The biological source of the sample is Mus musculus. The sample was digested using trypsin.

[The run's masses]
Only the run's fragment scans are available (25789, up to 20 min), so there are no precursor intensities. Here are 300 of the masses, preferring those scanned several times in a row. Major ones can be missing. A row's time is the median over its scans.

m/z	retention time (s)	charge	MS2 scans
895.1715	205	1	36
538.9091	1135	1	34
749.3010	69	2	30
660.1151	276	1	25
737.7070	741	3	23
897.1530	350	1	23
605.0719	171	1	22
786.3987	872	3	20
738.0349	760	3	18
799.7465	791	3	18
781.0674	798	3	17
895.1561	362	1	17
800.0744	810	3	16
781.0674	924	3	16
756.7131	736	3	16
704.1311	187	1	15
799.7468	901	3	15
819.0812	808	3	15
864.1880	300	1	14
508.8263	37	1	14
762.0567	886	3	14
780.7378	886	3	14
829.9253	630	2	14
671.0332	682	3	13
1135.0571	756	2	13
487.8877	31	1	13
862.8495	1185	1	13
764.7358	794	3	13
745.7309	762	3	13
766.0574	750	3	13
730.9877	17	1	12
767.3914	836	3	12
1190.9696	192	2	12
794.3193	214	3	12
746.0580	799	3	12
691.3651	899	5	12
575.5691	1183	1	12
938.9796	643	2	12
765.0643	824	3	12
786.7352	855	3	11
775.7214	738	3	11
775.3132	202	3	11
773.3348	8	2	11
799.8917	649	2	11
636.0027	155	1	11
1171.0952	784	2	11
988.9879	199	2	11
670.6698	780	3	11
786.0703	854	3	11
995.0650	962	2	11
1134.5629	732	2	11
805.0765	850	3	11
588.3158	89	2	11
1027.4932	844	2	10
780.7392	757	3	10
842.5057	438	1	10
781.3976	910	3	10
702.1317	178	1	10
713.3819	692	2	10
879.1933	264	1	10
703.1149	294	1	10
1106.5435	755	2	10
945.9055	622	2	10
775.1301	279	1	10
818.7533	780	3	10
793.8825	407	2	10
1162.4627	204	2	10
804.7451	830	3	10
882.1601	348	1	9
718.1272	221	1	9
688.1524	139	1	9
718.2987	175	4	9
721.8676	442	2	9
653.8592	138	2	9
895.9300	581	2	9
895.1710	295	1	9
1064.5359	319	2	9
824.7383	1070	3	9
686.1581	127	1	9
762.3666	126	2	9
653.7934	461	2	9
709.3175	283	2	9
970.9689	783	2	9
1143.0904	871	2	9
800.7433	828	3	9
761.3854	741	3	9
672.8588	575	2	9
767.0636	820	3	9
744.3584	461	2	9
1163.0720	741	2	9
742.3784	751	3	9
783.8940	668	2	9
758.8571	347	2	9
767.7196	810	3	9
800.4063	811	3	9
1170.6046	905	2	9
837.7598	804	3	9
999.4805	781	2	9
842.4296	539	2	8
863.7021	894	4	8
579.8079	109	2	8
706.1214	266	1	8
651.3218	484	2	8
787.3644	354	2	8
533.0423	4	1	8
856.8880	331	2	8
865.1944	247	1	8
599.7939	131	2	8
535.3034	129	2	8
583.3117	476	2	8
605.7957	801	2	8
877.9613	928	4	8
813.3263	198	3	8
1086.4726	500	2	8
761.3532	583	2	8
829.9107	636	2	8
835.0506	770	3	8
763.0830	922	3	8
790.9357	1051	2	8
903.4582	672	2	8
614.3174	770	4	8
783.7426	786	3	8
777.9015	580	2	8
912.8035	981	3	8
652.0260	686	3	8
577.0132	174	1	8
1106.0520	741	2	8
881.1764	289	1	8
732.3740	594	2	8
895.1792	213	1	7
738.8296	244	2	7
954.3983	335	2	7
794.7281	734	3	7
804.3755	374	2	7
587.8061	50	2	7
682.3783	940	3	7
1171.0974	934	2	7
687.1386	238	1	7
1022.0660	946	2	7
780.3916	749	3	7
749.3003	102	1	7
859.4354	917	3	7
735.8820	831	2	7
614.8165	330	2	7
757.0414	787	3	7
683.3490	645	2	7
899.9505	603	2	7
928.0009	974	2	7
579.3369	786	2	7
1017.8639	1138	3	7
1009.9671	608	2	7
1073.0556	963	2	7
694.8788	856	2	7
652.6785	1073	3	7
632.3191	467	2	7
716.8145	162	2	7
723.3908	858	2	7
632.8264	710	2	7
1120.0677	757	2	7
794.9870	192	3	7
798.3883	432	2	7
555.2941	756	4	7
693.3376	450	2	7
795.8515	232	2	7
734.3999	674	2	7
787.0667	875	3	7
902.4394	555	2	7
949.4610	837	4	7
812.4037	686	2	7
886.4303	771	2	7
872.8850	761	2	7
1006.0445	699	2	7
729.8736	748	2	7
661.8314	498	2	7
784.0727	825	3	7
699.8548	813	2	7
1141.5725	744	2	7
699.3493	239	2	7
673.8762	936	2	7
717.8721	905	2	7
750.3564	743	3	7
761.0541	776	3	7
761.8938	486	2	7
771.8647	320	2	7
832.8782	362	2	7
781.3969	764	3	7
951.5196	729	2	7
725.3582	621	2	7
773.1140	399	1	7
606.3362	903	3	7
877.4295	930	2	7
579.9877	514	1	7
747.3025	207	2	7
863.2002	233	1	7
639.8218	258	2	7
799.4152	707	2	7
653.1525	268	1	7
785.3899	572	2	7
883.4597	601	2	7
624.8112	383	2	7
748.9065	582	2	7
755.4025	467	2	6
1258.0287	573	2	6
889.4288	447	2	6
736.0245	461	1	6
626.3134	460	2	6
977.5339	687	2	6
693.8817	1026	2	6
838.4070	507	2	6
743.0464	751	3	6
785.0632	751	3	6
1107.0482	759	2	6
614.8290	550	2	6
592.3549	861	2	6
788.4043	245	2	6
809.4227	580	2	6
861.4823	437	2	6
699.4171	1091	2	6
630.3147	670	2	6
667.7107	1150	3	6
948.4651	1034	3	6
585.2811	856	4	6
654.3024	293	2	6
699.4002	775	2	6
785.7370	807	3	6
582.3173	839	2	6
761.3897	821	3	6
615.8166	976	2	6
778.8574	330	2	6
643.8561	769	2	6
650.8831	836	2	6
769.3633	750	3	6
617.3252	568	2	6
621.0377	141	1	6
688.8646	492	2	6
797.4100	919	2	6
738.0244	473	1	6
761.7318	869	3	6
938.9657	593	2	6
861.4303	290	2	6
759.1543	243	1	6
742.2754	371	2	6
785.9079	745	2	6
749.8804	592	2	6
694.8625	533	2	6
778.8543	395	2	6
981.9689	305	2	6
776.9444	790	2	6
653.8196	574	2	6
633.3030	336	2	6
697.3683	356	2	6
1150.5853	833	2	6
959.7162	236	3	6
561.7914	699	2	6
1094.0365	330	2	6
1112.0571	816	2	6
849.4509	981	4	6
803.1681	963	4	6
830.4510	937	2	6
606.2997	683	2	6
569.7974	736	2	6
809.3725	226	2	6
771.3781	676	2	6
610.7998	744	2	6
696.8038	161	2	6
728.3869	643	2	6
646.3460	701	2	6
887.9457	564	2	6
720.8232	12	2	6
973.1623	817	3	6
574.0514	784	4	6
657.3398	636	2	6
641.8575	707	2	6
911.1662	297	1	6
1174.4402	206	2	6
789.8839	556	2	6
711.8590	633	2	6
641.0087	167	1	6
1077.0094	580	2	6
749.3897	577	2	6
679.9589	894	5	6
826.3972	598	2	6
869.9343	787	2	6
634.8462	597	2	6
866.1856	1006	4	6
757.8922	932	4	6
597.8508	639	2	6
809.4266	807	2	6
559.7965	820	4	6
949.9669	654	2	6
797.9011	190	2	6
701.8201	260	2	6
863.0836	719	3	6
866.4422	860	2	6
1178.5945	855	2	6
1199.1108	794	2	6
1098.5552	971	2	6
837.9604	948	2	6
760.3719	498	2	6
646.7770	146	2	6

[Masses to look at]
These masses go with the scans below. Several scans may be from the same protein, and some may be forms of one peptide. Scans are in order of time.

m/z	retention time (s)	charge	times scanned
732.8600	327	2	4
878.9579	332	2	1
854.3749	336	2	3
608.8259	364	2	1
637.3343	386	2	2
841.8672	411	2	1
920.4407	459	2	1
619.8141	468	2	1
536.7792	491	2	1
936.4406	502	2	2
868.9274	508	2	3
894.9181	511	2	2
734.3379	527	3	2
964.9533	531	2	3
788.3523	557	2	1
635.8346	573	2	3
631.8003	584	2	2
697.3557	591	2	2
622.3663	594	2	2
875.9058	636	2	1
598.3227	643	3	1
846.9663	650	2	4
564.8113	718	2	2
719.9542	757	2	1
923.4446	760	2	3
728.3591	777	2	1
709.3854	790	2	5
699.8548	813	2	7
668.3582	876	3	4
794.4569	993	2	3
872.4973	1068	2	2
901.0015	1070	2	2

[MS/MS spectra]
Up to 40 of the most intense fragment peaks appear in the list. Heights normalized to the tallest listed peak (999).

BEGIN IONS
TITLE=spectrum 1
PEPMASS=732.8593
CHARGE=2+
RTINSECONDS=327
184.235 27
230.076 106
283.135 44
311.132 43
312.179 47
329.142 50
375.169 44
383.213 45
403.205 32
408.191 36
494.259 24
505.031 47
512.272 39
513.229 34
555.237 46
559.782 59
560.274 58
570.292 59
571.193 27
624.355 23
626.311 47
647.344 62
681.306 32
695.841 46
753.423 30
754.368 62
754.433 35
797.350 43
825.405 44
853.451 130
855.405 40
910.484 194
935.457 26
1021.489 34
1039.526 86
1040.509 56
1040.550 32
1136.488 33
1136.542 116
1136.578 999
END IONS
Candidate: [+57.0215]-DGVPEGTQLQAHR (low); or D[+57.0215]GVPEGTQLQAHR (very low)
Too few site-determining ions to place the modification firmly.
Protein: Y-box-binding protein 3 (Ybx3, Q9JKB3), if the peptide is right
Fragment ions for the first candidate:
b2 230.076
b3-H2O 311.132
y2 312.179
b3 329.142
y3 383.213
b4-H2O 408.191
internal-PEGTQ 513.229
b5 555.237
y10-H2O^2 559.782
y10-NH3^2 560.274
y5 624.355
internal-PEGTQL 626.311
y7 853.451
y8 910.484
y9 1039.526
y10 1136.578

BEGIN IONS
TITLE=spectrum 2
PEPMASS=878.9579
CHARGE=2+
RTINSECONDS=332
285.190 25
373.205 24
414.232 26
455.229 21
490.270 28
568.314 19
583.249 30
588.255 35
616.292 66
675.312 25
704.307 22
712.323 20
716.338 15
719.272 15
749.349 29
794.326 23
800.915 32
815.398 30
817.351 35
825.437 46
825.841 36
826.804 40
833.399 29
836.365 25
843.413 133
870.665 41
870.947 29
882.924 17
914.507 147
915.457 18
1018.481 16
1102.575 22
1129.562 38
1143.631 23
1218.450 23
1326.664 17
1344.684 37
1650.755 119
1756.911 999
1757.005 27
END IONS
Candidate: [+57.0215]-VKEDSQVPATQTLQR (very low)
Protein: A-kinase anchor protein 12 (Akap12, Q9WTQ5), if the peptide is right
Fragment ions:
b2 285.190
b3 414.232
b5 616.292
y14^2 800.915
b7 843.413
y8 914.507
y12-NH3 1326.664
parent 1756.911

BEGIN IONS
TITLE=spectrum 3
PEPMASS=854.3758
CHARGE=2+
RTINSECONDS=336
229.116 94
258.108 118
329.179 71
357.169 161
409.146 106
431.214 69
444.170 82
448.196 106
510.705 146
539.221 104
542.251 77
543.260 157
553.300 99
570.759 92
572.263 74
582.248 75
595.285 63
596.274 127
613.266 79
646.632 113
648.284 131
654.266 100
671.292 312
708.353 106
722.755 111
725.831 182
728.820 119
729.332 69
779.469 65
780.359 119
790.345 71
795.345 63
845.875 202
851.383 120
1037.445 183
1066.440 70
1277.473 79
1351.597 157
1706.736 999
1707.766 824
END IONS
Candidate: [+57.0215]-AEVGQEGEAGQFDGEK (fairly high)
Protein: A-kinase anchor protein 12 (Akap12, Q9WTQ5)
Fragment ions:
b2 258.108
a3 329.179
b3 357.169
internal-QEGE 444.170
y4 448.196
y10-NH3^2 510.705
b5 542.251
b6-NH3 654.266
b6 671.292
y14^2 725.831
y7 780.359
y15^2 790.345
parent-NH3^2 845.875
y8 851.383
y10 1037.445
y13 1351.597

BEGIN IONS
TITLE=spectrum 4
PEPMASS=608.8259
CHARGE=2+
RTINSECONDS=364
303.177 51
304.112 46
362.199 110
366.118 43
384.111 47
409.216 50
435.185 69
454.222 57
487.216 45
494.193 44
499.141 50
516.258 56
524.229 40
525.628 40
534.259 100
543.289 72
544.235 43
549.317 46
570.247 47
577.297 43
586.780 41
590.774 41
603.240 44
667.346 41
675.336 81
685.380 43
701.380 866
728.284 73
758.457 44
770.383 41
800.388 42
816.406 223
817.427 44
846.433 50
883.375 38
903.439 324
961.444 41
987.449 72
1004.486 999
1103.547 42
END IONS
Candidate: LVTSDPEINTK (high)
Protein: Nuclear migration protein nudC (Nudc, O35685)
Fragment ions:
internal-TSD 304.112
y3 362.199
y6 701.380
y7 816.406
y8 903.439
y9-NH3 987.449
y9 1004.486
y10 1103.547

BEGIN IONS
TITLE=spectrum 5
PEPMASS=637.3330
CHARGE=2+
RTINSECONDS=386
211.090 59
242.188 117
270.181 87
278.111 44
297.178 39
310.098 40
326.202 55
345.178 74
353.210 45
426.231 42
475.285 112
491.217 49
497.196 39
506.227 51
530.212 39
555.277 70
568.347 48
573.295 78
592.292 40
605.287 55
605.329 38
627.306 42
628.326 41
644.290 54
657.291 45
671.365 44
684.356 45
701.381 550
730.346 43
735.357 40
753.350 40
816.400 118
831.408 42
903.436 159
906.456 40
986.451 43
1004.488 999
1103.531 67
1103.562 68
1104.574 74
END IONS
Relative to scan 4, the neutral mass is about 57.01 Da heavier. Shared peaks include that scan's y6, y7, y8, y9 and y10.
Candidate: [+57.0215]-LVTSDPEINTK (fairly high)
Protein: Nuclear migration protein nudC (Nudc, O35685)
Fragment ions:
a2 242.188
b2 270.181
y3-NH3 345.178
y4 475.285
b5-H2O 555.277
b5 573.295
parent-H2O^2 628.326
y6-NH3 684.356
y6 701.381
y7 816.400
y8 903.436
y9 1004.488
y10 1103.562
y10+i 1104.574

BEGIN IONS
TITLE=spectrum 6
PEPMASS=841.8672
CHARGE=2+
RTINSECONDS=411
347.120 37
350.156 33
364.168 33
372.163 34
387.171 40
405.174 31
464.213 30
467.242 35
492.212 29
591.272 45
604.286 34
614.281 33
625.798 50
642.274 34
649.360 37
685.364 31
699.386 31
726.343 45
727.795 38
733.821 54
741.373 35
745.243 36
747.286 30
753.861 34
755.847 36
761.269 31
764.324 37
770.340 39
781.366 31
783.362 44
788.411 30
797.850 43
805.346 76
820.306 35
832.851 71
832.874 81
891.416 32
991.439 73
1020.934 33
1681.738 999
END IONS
Candidate: SQFEAQNIC[+57.0215]YEHR via the M+1 peak (high)
Protein: a variant or close relative of Isocitrate dehydrogenase [NADP] cytoplasmic (Idh1, O88844)
Fragment ions:
a4 464.213
b4 492.212
y4 604.286
y11^2 733.821
y5-NH3 747.286
y5 764.324
y12^2 797.850
b7 805.346
parent-NH3^2 832.851
y7 991.439
parent 1681.738

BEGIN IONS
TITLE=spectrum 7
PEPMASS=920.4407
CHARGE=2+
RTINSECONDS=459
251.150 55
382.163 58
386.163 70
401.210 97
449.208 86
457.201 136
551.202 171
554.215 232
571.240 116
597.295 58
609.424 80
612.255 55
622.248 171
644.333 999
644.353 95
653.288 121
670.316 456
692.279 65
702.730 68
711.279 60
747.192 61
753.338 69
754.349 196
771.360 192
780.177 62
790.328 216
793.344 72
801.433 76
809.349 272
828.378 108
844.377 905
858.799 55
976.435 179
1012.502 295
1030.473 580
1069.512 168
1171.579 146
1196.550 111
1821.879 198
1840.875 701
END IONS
Candidate: [+57.0215]-GAEAANVTGPDGVPVEGSR (very low); or GAE[+57.0215]AANVTGPDGVPVEGSR (very low)
Too few site-determining ions to place the modification firmly.
Protein: Y-box-binding protein 3 (Ybx3, Q9JKB3), if the peptide is right
Fragment ions for the first candidate:
b4 386.163
b5 457.201
b6-NH3 554.215
b6 571.240
y6 644.333
b7-NH3 653.288
b7 670.316
b8-H2O 753.338
b8 771.360
b9 828.378
y10 1012.502
y11 1069.512
b13 1196.550

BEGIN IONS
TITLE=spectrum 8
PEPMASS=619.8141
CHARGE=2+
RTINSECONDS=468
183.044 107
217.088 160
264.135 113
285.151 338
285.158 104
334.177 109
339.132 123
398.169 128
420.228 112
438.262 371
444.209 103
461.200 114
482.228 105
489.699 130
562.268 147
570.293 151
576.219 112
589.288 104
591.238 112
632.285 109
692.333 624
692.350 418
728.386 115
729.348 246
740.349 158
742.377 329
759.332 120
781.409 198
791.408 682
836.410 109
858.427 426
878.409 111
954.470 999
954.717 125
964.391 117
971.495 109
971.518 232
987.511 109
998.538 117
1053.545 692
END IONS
Candidate: [+57.0215]-GAVYVSEELSK (very low)
Protein: A-kinase anchor protein 12 (Akap12, Q9WTQ5), if the peptide is right
Fragment ions:
b3 285.158
internal-AVY 334.177
y6 692.350
y7 791.408
y8 954.470
y9 1053.545

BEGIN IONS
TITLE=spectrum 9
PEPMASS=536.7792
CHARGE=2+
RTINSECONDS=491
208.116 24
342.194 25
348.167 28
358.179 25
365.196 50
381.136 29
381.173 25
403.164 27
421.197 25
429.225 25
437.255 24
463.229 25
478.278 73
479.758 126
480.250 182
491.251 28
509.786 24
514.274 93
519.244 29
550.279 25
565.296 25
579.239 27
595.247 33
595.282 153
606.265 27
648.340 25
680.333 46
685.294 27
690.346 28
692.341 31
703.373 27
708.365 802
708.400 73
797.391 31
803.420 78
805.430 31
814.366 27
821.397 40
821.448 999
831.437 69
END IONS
Candidate: [+57.0215]-GHLLDSFAR (fairly high)
Protein: Xaa-Pro aminopeptidase 1 (Xpnpep1, Q6P1B1)
Fragment ions:
b3 365.196
y4-NH3 463.229
b4 478.278
y8^2 479.758
y4 480.250
y5 595.282
b6 680.333
y6 708.365
y7 821.448

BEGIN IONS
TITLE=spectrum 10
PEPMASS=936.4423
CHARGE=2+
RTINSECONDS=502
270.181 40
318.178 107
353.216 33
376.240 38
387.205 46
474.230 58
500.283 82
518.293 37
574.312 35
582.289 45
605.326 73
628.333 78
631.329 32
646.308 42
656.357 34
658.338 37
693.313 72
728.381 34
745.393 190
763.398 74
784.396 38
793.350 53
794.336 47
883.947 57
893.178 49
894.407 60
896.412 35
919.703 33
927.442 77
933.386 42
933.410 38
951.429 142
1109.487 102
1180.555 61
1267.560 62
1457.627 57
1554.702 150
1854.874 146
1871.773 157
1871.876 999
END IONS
Candidate: FGIVTSSAGTGTTEDTEAK (fairly high)
Protein: SAP domain-containing ribonucleoprotein (Sarnp, Q9D1J3)
Fragment ions:
internal-GIV 270.181
b3 318.178
b5-H2O 500.283
b5 518.293
b6 605.326
b8-H2O 745.393
b8 763.398
y7 793.350
y8 894.407
parent-H2O^2 927.442
y9-H2O 933.410
y9 951.429
y11 1109.487
y12 1180.555
y13 1267.560
y16 1554.702
parent 1871.876

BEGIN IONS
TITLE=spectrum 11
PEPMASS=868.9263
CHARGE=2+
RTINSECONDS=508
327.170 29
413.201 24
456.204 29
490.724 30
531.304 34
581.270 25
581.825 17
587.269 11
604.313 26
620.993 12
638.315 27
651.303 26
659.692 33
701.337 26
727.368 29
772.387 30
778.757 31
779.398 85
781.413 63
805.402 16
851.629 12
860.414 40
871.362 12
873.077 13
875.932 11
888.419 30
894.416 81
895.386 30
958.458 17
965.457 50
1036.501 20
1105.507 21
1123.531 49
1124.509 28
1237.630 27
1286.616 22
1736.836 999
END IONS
Candidate: [+57.0215]-GGVTEISAADKAEEFR (very low)
Protein: Xaa-Pro aminopeptidase 1 (Xpnpep1, Q6P1B1), if the peptide is right
Fragment ions:
y5 651.303
b7 701.337
b8 772.387
y6 779.398
parent-NH3^2 860.414
y7 894.416
b10 958.458
y8 965.457
y9 1036.501
y10-H2O 1105.507
y10 1123.531
b13 1286.616
parent 1736.836

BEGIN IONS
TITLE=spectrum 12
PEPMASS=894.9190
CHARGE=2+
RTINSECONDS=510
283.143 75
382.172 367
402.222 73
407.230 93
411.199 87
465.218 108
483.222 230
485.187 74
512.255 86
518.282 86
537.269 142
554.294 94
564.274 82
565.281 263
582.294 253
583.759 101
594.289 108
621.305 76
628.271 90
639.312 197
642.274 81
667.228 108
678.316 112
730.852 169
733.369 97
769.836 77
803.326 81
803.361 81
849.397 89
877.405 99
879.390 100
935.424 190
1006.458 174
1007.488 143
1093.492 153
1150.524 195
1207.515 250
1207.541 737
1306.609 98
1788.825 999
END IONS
Candidate: YFATVGGSASDTNIEEK (high)
Protein: Unconventional myosin-Vb (Myo5b, P21271)
Fragment ions:
a2 283.143
b3 382.172
b4-H2O 465.218
b4 483.222
y4 518.282
a5 554.294
b5-H2O 564.274
b5 582.294
b6-H2O 621.305
b6 639.312
b7-H2O 678.316
y15-H2O^2 730.852
y6 733.369
y8 935.424
y9 1006.458
y10 1093.492
y11 1150.524
y12 1207.541
y13 1306.609
parent 1788.825

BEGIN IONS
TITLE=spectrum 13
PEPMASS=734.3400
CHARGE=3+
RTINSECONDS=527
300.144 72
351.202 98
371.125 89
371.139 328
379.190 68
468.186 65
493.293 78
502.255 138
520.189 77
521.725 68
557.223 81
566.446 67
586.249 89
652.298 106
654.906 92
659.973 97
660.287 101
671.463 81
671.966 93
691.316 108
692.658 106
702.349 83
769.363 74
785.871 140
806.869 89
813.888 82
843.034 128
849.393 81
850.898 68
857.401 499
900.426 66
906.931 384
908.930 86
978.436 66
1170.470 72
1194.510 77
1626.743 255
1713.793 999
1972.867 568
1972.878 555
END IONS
Candidate: EVC[+57.0215]VSGGDHTQLTDLSPEEK (fairly high)
Protein: A-kinase anchor protein 12 (Akap12, Q9WTQ5)
Fragment ions:
b3-H2O 371.139
y4 502.255
b10^2 521.725
b15^2 806.869
y15^2 813.888
y16^2 857.401
y8-H2O 900.426
y17^2 906.931
y18-NH3^2 978.436
b11 1170.470
y15 1626.743
y16 1713.793
y18 1972.878

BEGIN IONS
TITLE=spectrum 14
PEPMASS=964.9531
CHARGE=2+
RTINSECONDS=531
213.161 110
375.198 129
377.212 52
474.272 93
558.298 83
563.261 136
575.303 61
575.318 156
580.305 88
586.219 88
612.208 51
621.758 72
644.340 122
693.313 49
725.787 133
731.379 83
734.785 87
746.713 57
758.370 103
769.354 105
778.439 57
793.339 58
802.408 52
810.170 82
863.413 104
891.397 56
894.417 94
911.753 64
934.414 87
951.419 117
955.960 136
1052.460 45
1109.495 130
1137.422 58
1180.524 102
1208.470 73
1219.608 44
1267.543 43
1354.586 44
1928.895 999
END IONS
Relative to scan 10, the neutral mass is about 57.02 Da heavier. Recurring here: scan 10's y7, y8, y9, y11 and y13. Moved by the same mass: that scan's b3 to 375.198, b5 to 575.318.
Candidate: [+57.0215]-FGIVTSSAGTGTTEDTEAK (medium)
Protein: SAP domain-containing ribonucleoprotein (Sarnp, Q9D1J3), if the peptide is right
Fragment ions:
b3 375.198
b4 474.272
y5 563.261
b5 575.318
b6-H2O 644.340
b7-H2O 731.379
y16-NH3^2 769.354
y7 793.339
b8-H2O 802.408
y8 894.417
y9-NH3 934.414
y9 951.419
parent-H2O^2 955.960
y10 1052.460
y11 1109.495
y12 1180.524
b13-H2O 1219.608
y13 1267.543
y14 1354.586
parent 1928.895

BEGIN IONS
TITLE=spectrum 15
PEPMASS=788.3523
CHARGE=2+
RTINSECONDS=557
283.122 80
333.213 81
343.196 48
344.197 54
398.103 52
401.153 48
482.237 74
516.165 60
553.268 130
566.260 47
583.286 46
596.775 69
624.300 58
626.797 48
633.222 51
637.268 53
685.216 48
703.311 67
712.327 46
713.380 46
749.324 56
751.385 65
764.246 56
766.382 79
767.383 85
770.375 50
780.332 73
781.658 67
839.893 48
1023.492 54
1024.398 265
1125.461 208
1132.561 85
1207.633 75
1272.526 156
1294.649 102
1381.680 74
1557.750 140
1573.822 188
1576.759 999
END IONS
Candidate: [+57.0215]-VFFTC[+57.0215]NAC[+57.0215]GESVK (low)
Protein: Cell growth-regulating nucleolar protein (Lyar, Q08288), if the peptide is right
Fragment ions:
y3 333.213
y10 1125.461
y11 1272.526

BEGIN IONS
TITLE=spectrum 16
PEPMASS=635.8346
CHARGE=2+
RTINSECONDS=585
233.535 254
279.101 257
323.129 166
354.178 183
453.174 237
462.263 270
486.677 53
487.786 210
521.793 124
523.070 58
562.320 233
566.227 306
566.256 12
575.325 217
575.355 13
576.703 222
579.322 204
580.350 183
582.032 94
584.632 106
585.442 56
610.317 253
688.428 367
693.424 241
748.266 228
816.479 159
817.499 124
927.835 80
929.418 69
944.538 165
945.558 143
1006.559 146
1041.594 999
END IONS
Candidate: NDPQQLLLDSK (high)
Protein: Unconventional myosin-Vb (Myo5b, P21271)
Fragment ions:
internal-PQQ 354.178
y4 462.263
b5-NH3 566.227
y6 688.428
internal-PQQLLL 693.424
y7 816.479
y8 944.538
y9 1041.594

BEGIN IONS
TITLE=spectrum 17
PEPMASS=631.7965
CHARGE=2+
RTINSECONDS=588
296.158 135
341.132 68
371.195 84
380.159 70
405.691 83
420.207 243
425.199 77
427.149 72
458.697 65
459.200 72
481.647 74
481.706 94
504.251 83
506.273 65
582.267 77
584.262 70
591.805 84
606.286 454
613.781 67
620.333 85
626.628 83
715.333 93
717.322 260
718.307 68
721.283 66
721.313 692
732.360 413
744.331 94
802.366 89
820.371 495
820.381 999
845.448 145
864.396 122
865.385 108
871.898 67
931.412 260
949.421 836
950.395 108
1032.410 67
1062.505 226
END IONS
Candidate: EALEVDWSGEK (high)
Protein: SUMO-activating enzyme subunit 1 (Sae1, Q9R1T2)
Fragment ions:
b3-H2O 296.158
y4 420.207
b4-H2O 425.199
y5 606.286
y6 721.313
y7-H2O 802.366
y7 820.381
y8-H2O 931.412
y8 949.421
y9 1062.505

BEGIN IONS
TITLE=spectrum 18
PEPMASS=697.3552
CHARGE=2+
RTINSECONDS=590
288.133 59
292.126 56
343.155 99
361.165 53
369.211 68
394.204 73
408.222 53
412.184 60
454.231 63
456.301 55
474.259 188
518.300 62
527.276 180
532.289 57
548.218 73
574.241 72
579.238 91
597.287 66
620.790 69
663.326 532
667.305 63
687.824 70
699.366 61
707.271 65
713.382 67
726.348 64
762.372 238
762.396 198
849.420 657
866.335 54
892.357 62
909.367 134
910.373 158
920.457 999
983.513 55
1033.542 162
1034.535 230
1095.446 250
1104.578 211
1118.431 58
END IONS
Candidate: TSTALASVGSAIC[+57.0215]R (fairly high)
Protein: Tumor protein D52-like 3 (Trpd52l3, Q9CQ14)
Fragment ions:
b4-H2O 343.155
b4 361.165
b5 474.259
b6-H2O 527.276
y6 663.326
b8-H2O 713.382
y7 762.396
y8 849.420
y9 920.457
y10 1033.542
y11 1104.578

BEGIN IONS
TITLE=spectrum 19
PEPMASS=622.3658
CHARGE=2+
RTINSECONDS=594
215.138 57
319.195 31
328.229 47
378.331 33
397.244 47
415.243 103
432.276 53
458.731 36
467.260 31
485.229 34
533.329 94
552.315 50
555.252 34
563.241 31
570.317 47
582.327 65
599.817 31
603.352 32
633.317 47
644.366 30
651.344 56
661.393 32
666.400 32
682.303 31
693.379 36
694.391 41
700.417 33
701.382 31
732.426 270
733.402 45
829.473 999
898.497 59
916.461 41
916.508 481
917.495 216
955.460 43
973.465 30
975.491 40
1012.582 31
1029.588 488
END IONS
Candidate: TLISPAQTLATK (high)
Protein: T-complex protein 11 (Tcp11, Q01755)
Fragment ions:
b2 215.138
y3 319.195
b3 328.229
b4-H2O 397.244
y8^2 415.243
y4 432.276
y5 533.329
internal-PAQTLA 582.327
y6-NH3 644.366
y6 661.393
b7-NH3 694.391
y7 732.426
y8 829.473
y9-H2O 898.497
y9 916.508
y10-NH3 1012.582
y10 1029.588

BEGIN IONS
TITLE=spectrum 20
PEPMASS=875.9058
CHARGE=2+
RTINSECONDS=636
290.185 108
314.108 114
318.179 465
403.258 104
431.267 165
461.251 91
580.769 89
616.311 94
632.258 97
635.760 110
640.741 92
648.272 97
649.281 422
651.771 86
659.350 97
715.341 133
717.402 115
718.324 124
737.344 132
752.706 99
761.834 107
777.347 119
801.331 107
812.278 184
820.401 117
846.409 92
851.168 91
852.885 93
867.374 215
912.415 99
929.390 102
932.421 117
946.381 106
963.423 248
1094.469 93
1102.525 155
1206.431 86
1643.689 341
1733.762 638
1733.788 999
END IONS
Candidate: [+57.0215]-IFINNEWQNSESGR (low)
Protein: Retinal dehydrogenase 2 (Aldh1a2, Q62148), if the peptide is right
Fragment ions:
a2 290.185
b2 318.179
b3 431.267
y6-NH3 632.258
y6 649.281
y11-H2O^2 651.771
b5 659.350
y7 777.347
y8-NH3 946.381
y8 963.423
b8 1102.525

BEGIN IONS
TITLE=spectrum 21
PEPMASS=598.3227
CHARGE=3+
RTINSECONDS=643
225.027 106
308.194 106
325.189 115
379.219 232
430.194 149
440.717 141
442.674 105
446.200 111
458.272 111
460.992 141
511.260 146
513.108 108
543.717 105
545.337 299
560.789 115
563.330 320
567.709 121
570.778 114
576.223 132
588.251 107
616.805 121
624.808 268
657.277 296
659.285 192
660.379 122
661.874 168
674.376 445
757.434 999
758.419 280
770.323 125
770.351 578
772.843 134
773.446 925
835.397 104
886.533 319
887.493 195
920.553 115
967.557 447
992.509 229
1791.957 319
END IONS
Candidate: C[+57.0215]RPQDLHLVESAVLR (fairly high)
Protein: V-type proton ATPase subunit E 2 (Atp6v1e2, Q9D593)
Fragment ions:
y5 545.337
b10^2 624.808
b5 657.277
y6 674.376
b6 770.351
y7 773.446
y8 886.533

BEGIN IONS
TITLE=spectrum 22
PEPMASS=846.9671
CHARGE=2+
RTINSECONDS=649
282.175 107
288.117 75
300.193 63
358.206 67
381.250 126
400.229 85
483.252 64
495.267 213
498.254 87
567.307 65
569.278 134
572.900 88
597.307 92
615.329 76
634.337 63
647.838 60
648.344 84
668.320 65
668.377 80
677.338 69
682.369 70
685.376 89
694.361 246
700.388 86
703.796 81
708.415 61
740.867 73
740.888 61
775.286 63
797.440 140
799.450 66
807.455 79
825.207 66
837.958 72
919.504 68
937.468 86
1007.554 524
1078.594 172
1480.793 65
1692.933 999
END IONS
Candidate: VLSVDTALSIQAHPNK (high)
Protein: Mannose-6-phosphate isomerase (Mpi, Q924M7)
Fragment ions:
internal-DTA 288.117
b3 300.193
y3 358.206
b4-H2O 381.250
y4 495.267
b6 615.329
y12^2 647.838
y12^2+i 648.344
b13^2 668.377
y6-NH3 677.338
y6 694.361
y14^2 740.888
y15^2 797.440
b8 799.450
y7 807.455
parent-H2O^2 837.958
y9 1007.554
y10 1078.594
y14 1480.793

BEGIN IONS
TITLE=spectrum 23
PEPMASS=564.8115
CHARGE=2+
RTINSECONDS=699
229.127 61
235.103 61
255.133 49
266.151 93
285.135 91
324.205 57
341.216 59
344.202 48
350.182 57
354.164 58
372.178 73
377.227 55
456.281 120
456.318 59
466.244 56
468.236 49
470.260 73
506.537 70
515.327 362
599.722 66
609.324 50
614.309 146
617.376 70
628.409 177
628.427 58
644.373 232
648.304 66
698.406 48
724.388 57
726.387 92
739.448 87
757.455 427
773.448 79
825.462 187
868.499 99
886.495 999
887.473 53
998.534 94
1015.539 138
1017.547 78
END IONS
Candidate: LEEEILNLR (high)
Protein: Tumor protein D52-like 3 (Trpd52l3, Q9CQ14)
Fragment ions:
internal-ILN 341.216
b3-H2O 354.164
b3 372.178
internal-EILN 470.260
y4 515.327
b5 614.309
y5 628.409
y6-H2O 739.448
y6 757.455
y7-H2O 868.499
y7 886.495
y8-NH3 998.534
y8 1015.539

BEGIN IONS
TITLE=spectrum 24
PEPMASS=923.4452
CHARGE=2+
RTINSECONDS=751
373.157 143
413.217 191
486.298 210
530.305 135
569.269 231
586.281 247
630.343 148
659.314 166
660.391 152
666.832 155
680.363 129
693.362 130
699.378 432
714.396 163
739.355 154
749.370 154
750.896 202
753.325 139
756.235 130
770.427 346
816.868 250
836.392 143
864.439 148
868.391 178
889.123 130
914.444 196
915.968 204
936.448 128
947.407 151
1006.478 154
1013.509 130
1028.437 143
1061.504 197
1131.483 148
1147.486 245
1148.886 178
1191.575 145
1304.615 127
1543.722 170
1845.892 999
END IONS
Candidate: TLGQWIAENPD[+57.0215]C[+57.0215]LGSK (very low)
Protein: Mannose-6-phosphate isomerase (Mpi, Q924M7), if the peptide is right
Fragment ions:
b5-NH3 569.269
b6 699.378
b7 770.427
parent-H2O^2 914.444
y8 947.407
b9 1013.509
y10 1147.486

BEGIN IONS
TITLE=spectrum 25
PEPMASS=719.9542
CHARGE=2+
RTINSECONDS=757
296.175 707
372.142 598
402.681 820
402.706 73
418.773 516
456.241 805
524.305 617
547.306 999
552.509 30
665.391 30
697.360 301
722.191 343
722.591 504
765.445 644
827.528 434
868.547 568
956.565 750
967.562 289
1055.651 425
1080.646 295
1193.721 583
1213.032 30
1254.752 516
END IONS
Candidate: K[+57.0215]VVVEQLNLLVK (very low); or [+57.0215]-KVVVEQLNLLVK (very low)
Too few site-determining ions to place the modification firmly.
Protein: Mannose-6-phosphate isomerase (Mpi, Q924M7), if the peptide is right
Fragment ions for the first candidate:
y7 827.528
y8 956.565
b8 967.562
y9 1055.651
b9 1080.646
b10 1193.721

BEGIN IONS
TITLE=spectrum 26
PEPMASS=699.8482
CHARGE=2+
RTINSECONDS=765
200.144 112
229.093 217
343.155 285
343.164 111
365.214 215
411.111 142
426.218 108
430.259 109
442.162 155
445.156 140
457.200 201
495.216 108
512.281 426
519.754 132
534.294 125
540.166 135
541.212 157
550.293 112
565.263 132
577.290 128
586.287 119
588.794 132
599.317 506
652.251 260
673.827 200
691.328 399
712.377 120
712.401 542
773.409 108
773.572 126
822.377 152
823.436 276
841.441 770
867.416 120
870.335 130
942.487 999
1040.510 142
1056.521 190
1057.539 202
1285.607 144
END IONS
Candidate: LDNNTELSFFAK (high)
Protein: Isocitrate dehydrogenase [NADP] cytoplasmic (Idh1, O88844)
Fragment ions:
internal-NN 229.093
b3 343.164
y3 365.214
b4 457.200
y4 512.281
y9-H2O^2 519.754
b5-NH3 541.212
y10-NH3^2 577.290
y5 599.317
parent-NH3^2 691.328
y6 712.401
y7-H2O 823.436
y7 841.441
y8 942.487
y9 1056.521
y11 1285.607

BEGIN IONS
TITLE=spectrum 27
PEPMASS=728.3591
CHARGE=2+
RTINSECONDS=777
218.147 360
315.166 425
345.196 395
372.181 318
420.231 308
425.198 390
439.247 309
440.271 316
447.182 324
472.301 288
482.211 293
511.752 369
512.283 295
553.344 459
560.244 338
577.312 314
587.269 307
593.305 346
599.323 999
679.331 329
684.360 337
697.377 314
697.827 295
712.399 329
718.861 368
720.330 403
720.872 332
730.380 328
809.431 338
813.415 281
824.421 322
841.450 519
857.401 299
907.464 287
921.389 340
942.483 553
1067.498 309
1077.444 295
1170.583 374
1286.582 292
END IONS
Candidate: [+57.0215]-LDNNTELSFFAK (low); or LD[+57.0215]NNTELSFFAK (very low)
Too few site-determining ions to place the modification firmly.
Protein: Isocitrate dehydrogenase [NADP] cytoplasmic (Idh1, O88844), if the peptide is right
Fragment ions for the first candidate:
y2 218.147
a3 372.181
y4 512.283
y5 599.323
y6 712.399
y7-NH3 824.421
y7 841.450
b7 857.401
y8 942.483
y10 1170.583

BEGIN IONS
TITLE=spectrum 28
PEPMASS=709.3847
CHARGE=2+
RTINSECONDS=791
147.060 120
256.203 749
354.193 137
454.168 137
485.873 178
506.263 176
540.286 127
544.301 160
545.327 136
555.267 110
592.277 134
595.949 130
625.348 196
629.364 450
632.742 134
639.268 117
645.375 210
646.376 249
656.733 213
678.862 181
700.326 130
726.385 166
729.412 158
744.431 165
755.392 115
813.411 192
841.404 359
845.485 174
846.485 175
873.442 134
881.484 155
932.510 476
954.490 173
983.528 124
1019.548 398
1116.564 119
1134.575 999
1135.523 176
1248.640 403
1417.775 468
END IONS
Candidate: [+57.0215]-LLDSSTVTHLFK (medium)
Protein: Proteasome subunit alpha type-6 (Psma6, Q9QUM9), if the peptide is right
Fragment ions:
a2 256.203
b9^2 506.263
b5-H2O 555.267
y5 645.375
y6 744.431
b7-H2O 755.392
y7 845.485
y7+i 846.485
y8 932.510
y9 1019.548
y10-H2O 1116.564
y10 1134.575

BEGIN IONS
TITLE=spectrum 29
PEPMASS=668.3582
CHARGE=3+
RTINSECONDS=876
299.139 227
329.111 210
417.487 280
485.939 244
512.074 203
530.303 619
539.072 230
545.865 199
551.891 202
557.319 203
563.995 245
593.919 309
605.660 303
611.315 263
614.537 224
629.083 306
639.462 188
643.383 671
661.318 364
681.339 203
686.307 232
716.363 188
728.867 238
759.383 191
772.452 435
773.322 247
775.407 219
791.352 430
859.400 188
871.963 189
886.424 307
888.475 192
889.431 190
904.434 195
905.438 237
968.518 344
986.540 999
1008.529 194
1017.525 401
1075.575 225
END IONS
Candidate: KDPDFTSLLTNQLQVQR (fairly high)
Protein: Cysteine-rich secretory protein 2 (Crisp2, P16563)
Fragment ions:
y4 530.303
y5 643.383
internal-PDFTSL 661.318
b6-H2O 686.307
b13-NH3^2 728.867
b7 791.352
y15-NH3^2 871.963
b8-H2O 886.424
b8 904.434
y8-H2O 968.518
y8 986.540
b9 1017.525

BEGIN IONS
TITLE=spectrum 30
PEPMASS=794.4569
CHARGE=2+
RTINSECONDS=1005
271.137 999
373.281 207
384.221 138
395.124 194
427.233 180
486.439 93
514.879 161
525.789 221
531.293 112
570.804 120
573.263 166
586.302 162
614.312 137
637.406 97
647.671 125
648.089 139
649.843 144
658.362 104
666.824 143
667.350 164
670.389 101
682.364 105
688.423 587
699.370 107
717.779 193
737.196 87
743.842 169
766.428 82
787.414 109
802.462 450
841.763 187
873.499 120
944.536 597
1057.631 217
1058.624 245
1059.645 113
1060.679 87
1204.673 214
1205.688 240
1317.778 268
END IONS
Candidate: [+57.0215]-GGVLFIAANESVLLK (medium)
Protein: Mannose-6-phosphate isomerase (Mpi, Q924M7), if the peptide is right
Fragment ions:
b3 271.137
y3 373.281
b4 384.221
b5 531.293
y6 688.423
y7 802.462
y8 873.499
y9 944.536
y10 1057.631
y11 1204.673
y12 1317.778

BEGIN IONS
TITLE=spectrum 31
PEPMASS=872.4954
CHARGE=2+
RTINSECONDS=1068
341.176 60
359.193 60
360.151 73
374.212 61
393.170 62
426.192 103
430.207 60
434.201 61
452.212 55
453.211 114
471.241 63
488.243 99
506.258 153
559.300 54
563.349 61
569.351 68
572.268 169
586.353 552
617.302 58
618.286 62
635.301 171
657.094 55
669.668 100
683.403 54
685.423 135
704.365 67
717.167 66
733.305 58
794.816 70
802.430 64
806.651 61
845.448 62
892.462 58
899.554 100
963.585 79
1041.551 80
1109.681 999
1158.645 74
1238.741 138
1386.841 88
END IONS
Candidate: GSLTFEPLTLVPIQTK (fairly high)
Protein: Xaa-Pro aminopeptidase 1 (Xpnpep1, Q6P1B1)
Fragment ions:
b4-H2O 341.176
b4 359.193
b5-H2O 488.243
b5 506.258
y5 586.353
b6-H2O 617.302
b6 635.301
y6 685.423
b8 845.448
y8 899.554
b10-H2O 1041.551
y10 1109.681
b11 1158.645
y11 1238.741

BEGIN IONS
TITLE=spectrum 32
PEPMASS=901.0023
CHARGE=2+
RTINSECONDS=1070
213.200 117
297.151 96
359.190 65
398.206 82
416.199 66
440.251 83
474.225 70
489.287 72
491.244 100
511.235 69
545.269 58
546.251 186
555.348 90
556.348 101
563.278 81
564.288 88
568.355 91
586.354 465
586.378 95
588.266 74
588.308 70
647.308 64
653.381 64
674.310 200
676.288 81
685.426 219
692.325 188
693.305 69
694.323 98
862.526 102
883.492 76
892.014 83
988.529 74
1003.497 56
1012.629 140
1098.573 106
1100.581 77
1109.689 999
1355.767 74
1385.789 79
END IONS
Candidate: [+57.0215]-GSLTFEPLTLVPIQTK (very low)
Protein: Xaa-Pro aminopeptidase 1 (Xpnpep1, Q6P1B1), if the peptide is right
Fragment ions:
b3-H2O 297.151
y3-NH3 359.190
b4-H2O 398.206
internal-PIQT 440.251
internal-LTFE 491.244
b5-H2O 545.269
y10^2 555.348
b5 563.278
y5-H2O 568.355
y5 586.354
b6-H2O 674.310
y6 685.426
b6 692.325
parent-H2O^2 892.014
b9 1003.497
y9 1012.629
b10-H2O 1098.573
y10 1109.689
y12 1385.789

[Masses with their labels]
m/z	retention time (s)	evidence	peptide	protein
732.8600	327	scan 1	[+57.0215]-DGVPEGTQLQAHR (uncertain)	Ybx3, if the peptide is right
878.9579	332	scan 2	[+57.0215]-VKEDSQVPATQTLQR (only a guess)	Akap12, if the peptide is right
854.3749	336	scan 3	[+57.0215]-AEVGQEGEAGQFDGEK	Akap12
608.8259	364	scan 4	LVTSDPEINTK	Nudc
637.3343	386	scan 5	[+57.0215]-LVTSDPEINTK	Nudc
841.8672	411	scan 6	SQFEAQNIC[+57.0215]YEHR via the M+1 peak	a variant or close relative of Idh1
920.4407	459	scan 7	[+57.0215]-GAEAANVTGPDGVPVEGSR (only a guess)	Ybx3, if the peptide is right
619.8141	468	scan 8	[+57.0215]-GAVYVSEELSK (only a guess)	Akap12, if the peptide is right
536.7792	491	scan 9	[+57.0215]-GHLLDSFAR	Xpnpep1
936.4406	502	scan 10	FGIVTSSAGTGTTEDTEAK	Sarnp
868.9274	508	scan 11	[+57.0215]-GGVTEISAADKAEEFR (only a guess)	Xpnpep1, if the peptide is right
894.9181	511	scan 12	YFATVGGSASDTNIEEK	Myo5b
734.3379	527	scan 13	EVC[+57.0215]VSGGDHTQLTDLSPEEK	Akap12
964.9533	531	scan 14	[+57.0215]-FGIVTSSAGTGTTEDTEAK (uncertain)	Sarnp, if the peptide is right
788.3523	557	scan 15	[+57.0215]-VFFTC[+57.0215]NAC[+57.0215]GESVK (only a guess)	Lyar, if the peptide is right
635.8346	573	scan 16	NDPQQLLLDSK	Myo5b
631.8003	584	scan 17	EALEVDWSGEK	Sae1
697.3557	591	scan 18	TSTALASVGSAIC[+57.0215]R	Trpd52l3
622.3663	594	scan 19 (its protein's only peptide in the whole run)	TLISPAQTLATK	Tcp11 (rests on one peptide)
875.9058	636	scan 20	[+57.0215]-IFINNEWQNSESGR (only a guess)	Aldh1a2, if the peptide is right
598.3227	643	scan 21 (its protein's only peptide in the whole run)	C[+57.0215]RPQDLHLVESAVLR	Atp6v1e2 (rests on one peptide)
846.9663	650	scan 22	VLSVDTALSIQAHPNK	Mpi
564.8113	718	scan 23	LEEEILNLR	Trpd52l3
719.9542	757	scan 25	K[+57.0215]VVVEQLNLLVK (only a guess)	Mpi, if the peptide is right
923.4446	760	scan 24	TLGQWIAENPD[+57.0215]C[+57.0215]LGSK (only a guess)	Mpi, if the peptide is right
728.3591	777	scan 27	[+57.0215]-LDNNTELSFFAK (only a guess)	Idh1, if the peptide is right
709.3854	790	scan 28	[+57.0215]-LLDSSTVTHLFK (uncertain)	Psma6, if the peptide is right
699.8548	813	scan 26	LDNNTELSFFAK	Idh1
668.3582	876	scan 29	KDPDFTSLLTNQLQVQR	Crisp2
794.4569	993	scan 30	[+57.0215]-GGVLFIAANESVLLK (uncertain)	Mpi, if the peptide is right
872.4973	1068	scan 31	GSLTFEPLTLVPIQTK	Xpnpep1
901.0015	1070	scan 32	[+57.0215]-GSLTFEPLTLVPIQTK (only a guess)	Xpnpep1, if the peptide is right

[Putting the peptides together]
- Scans 3 and 13: 2 peptides of A-kinase anchor protein 12 (Akap12, Q9WTQ5). These scans cover residues 452-471 and 1227-1242 of its 1684 residues. Scans 2 and 8 may belong here too.
- Scans 6 and 26: 2 peptides of Isocitrate dehydrogenase [NADP] cytoplasmic (Idh1, O88844) or of its close relatives. Scan 27 may belong here too.
- Scans 9 and 31: 2 peptides of Xaa-Pro aminopeptidase 1 (Xpnpep1, Q6P1B1). These scans cover residues 465-473 and 555-570 of its 623 residues. Scans 11 and 32 may belong here too.
- Scans 12 and 16: 2 peptides of Unconventional myosin-Vb (Myo5b, P21271). These scans cover residues 179-195 and 1775-1785 of its 1818 residues.
- Scans 18 and 23: 2 peptides of Tumor protein D52-like 3 (Trpd52l3, Q9CQ14). These scans cover residues 93-101 and 148-161 of its 231 residues.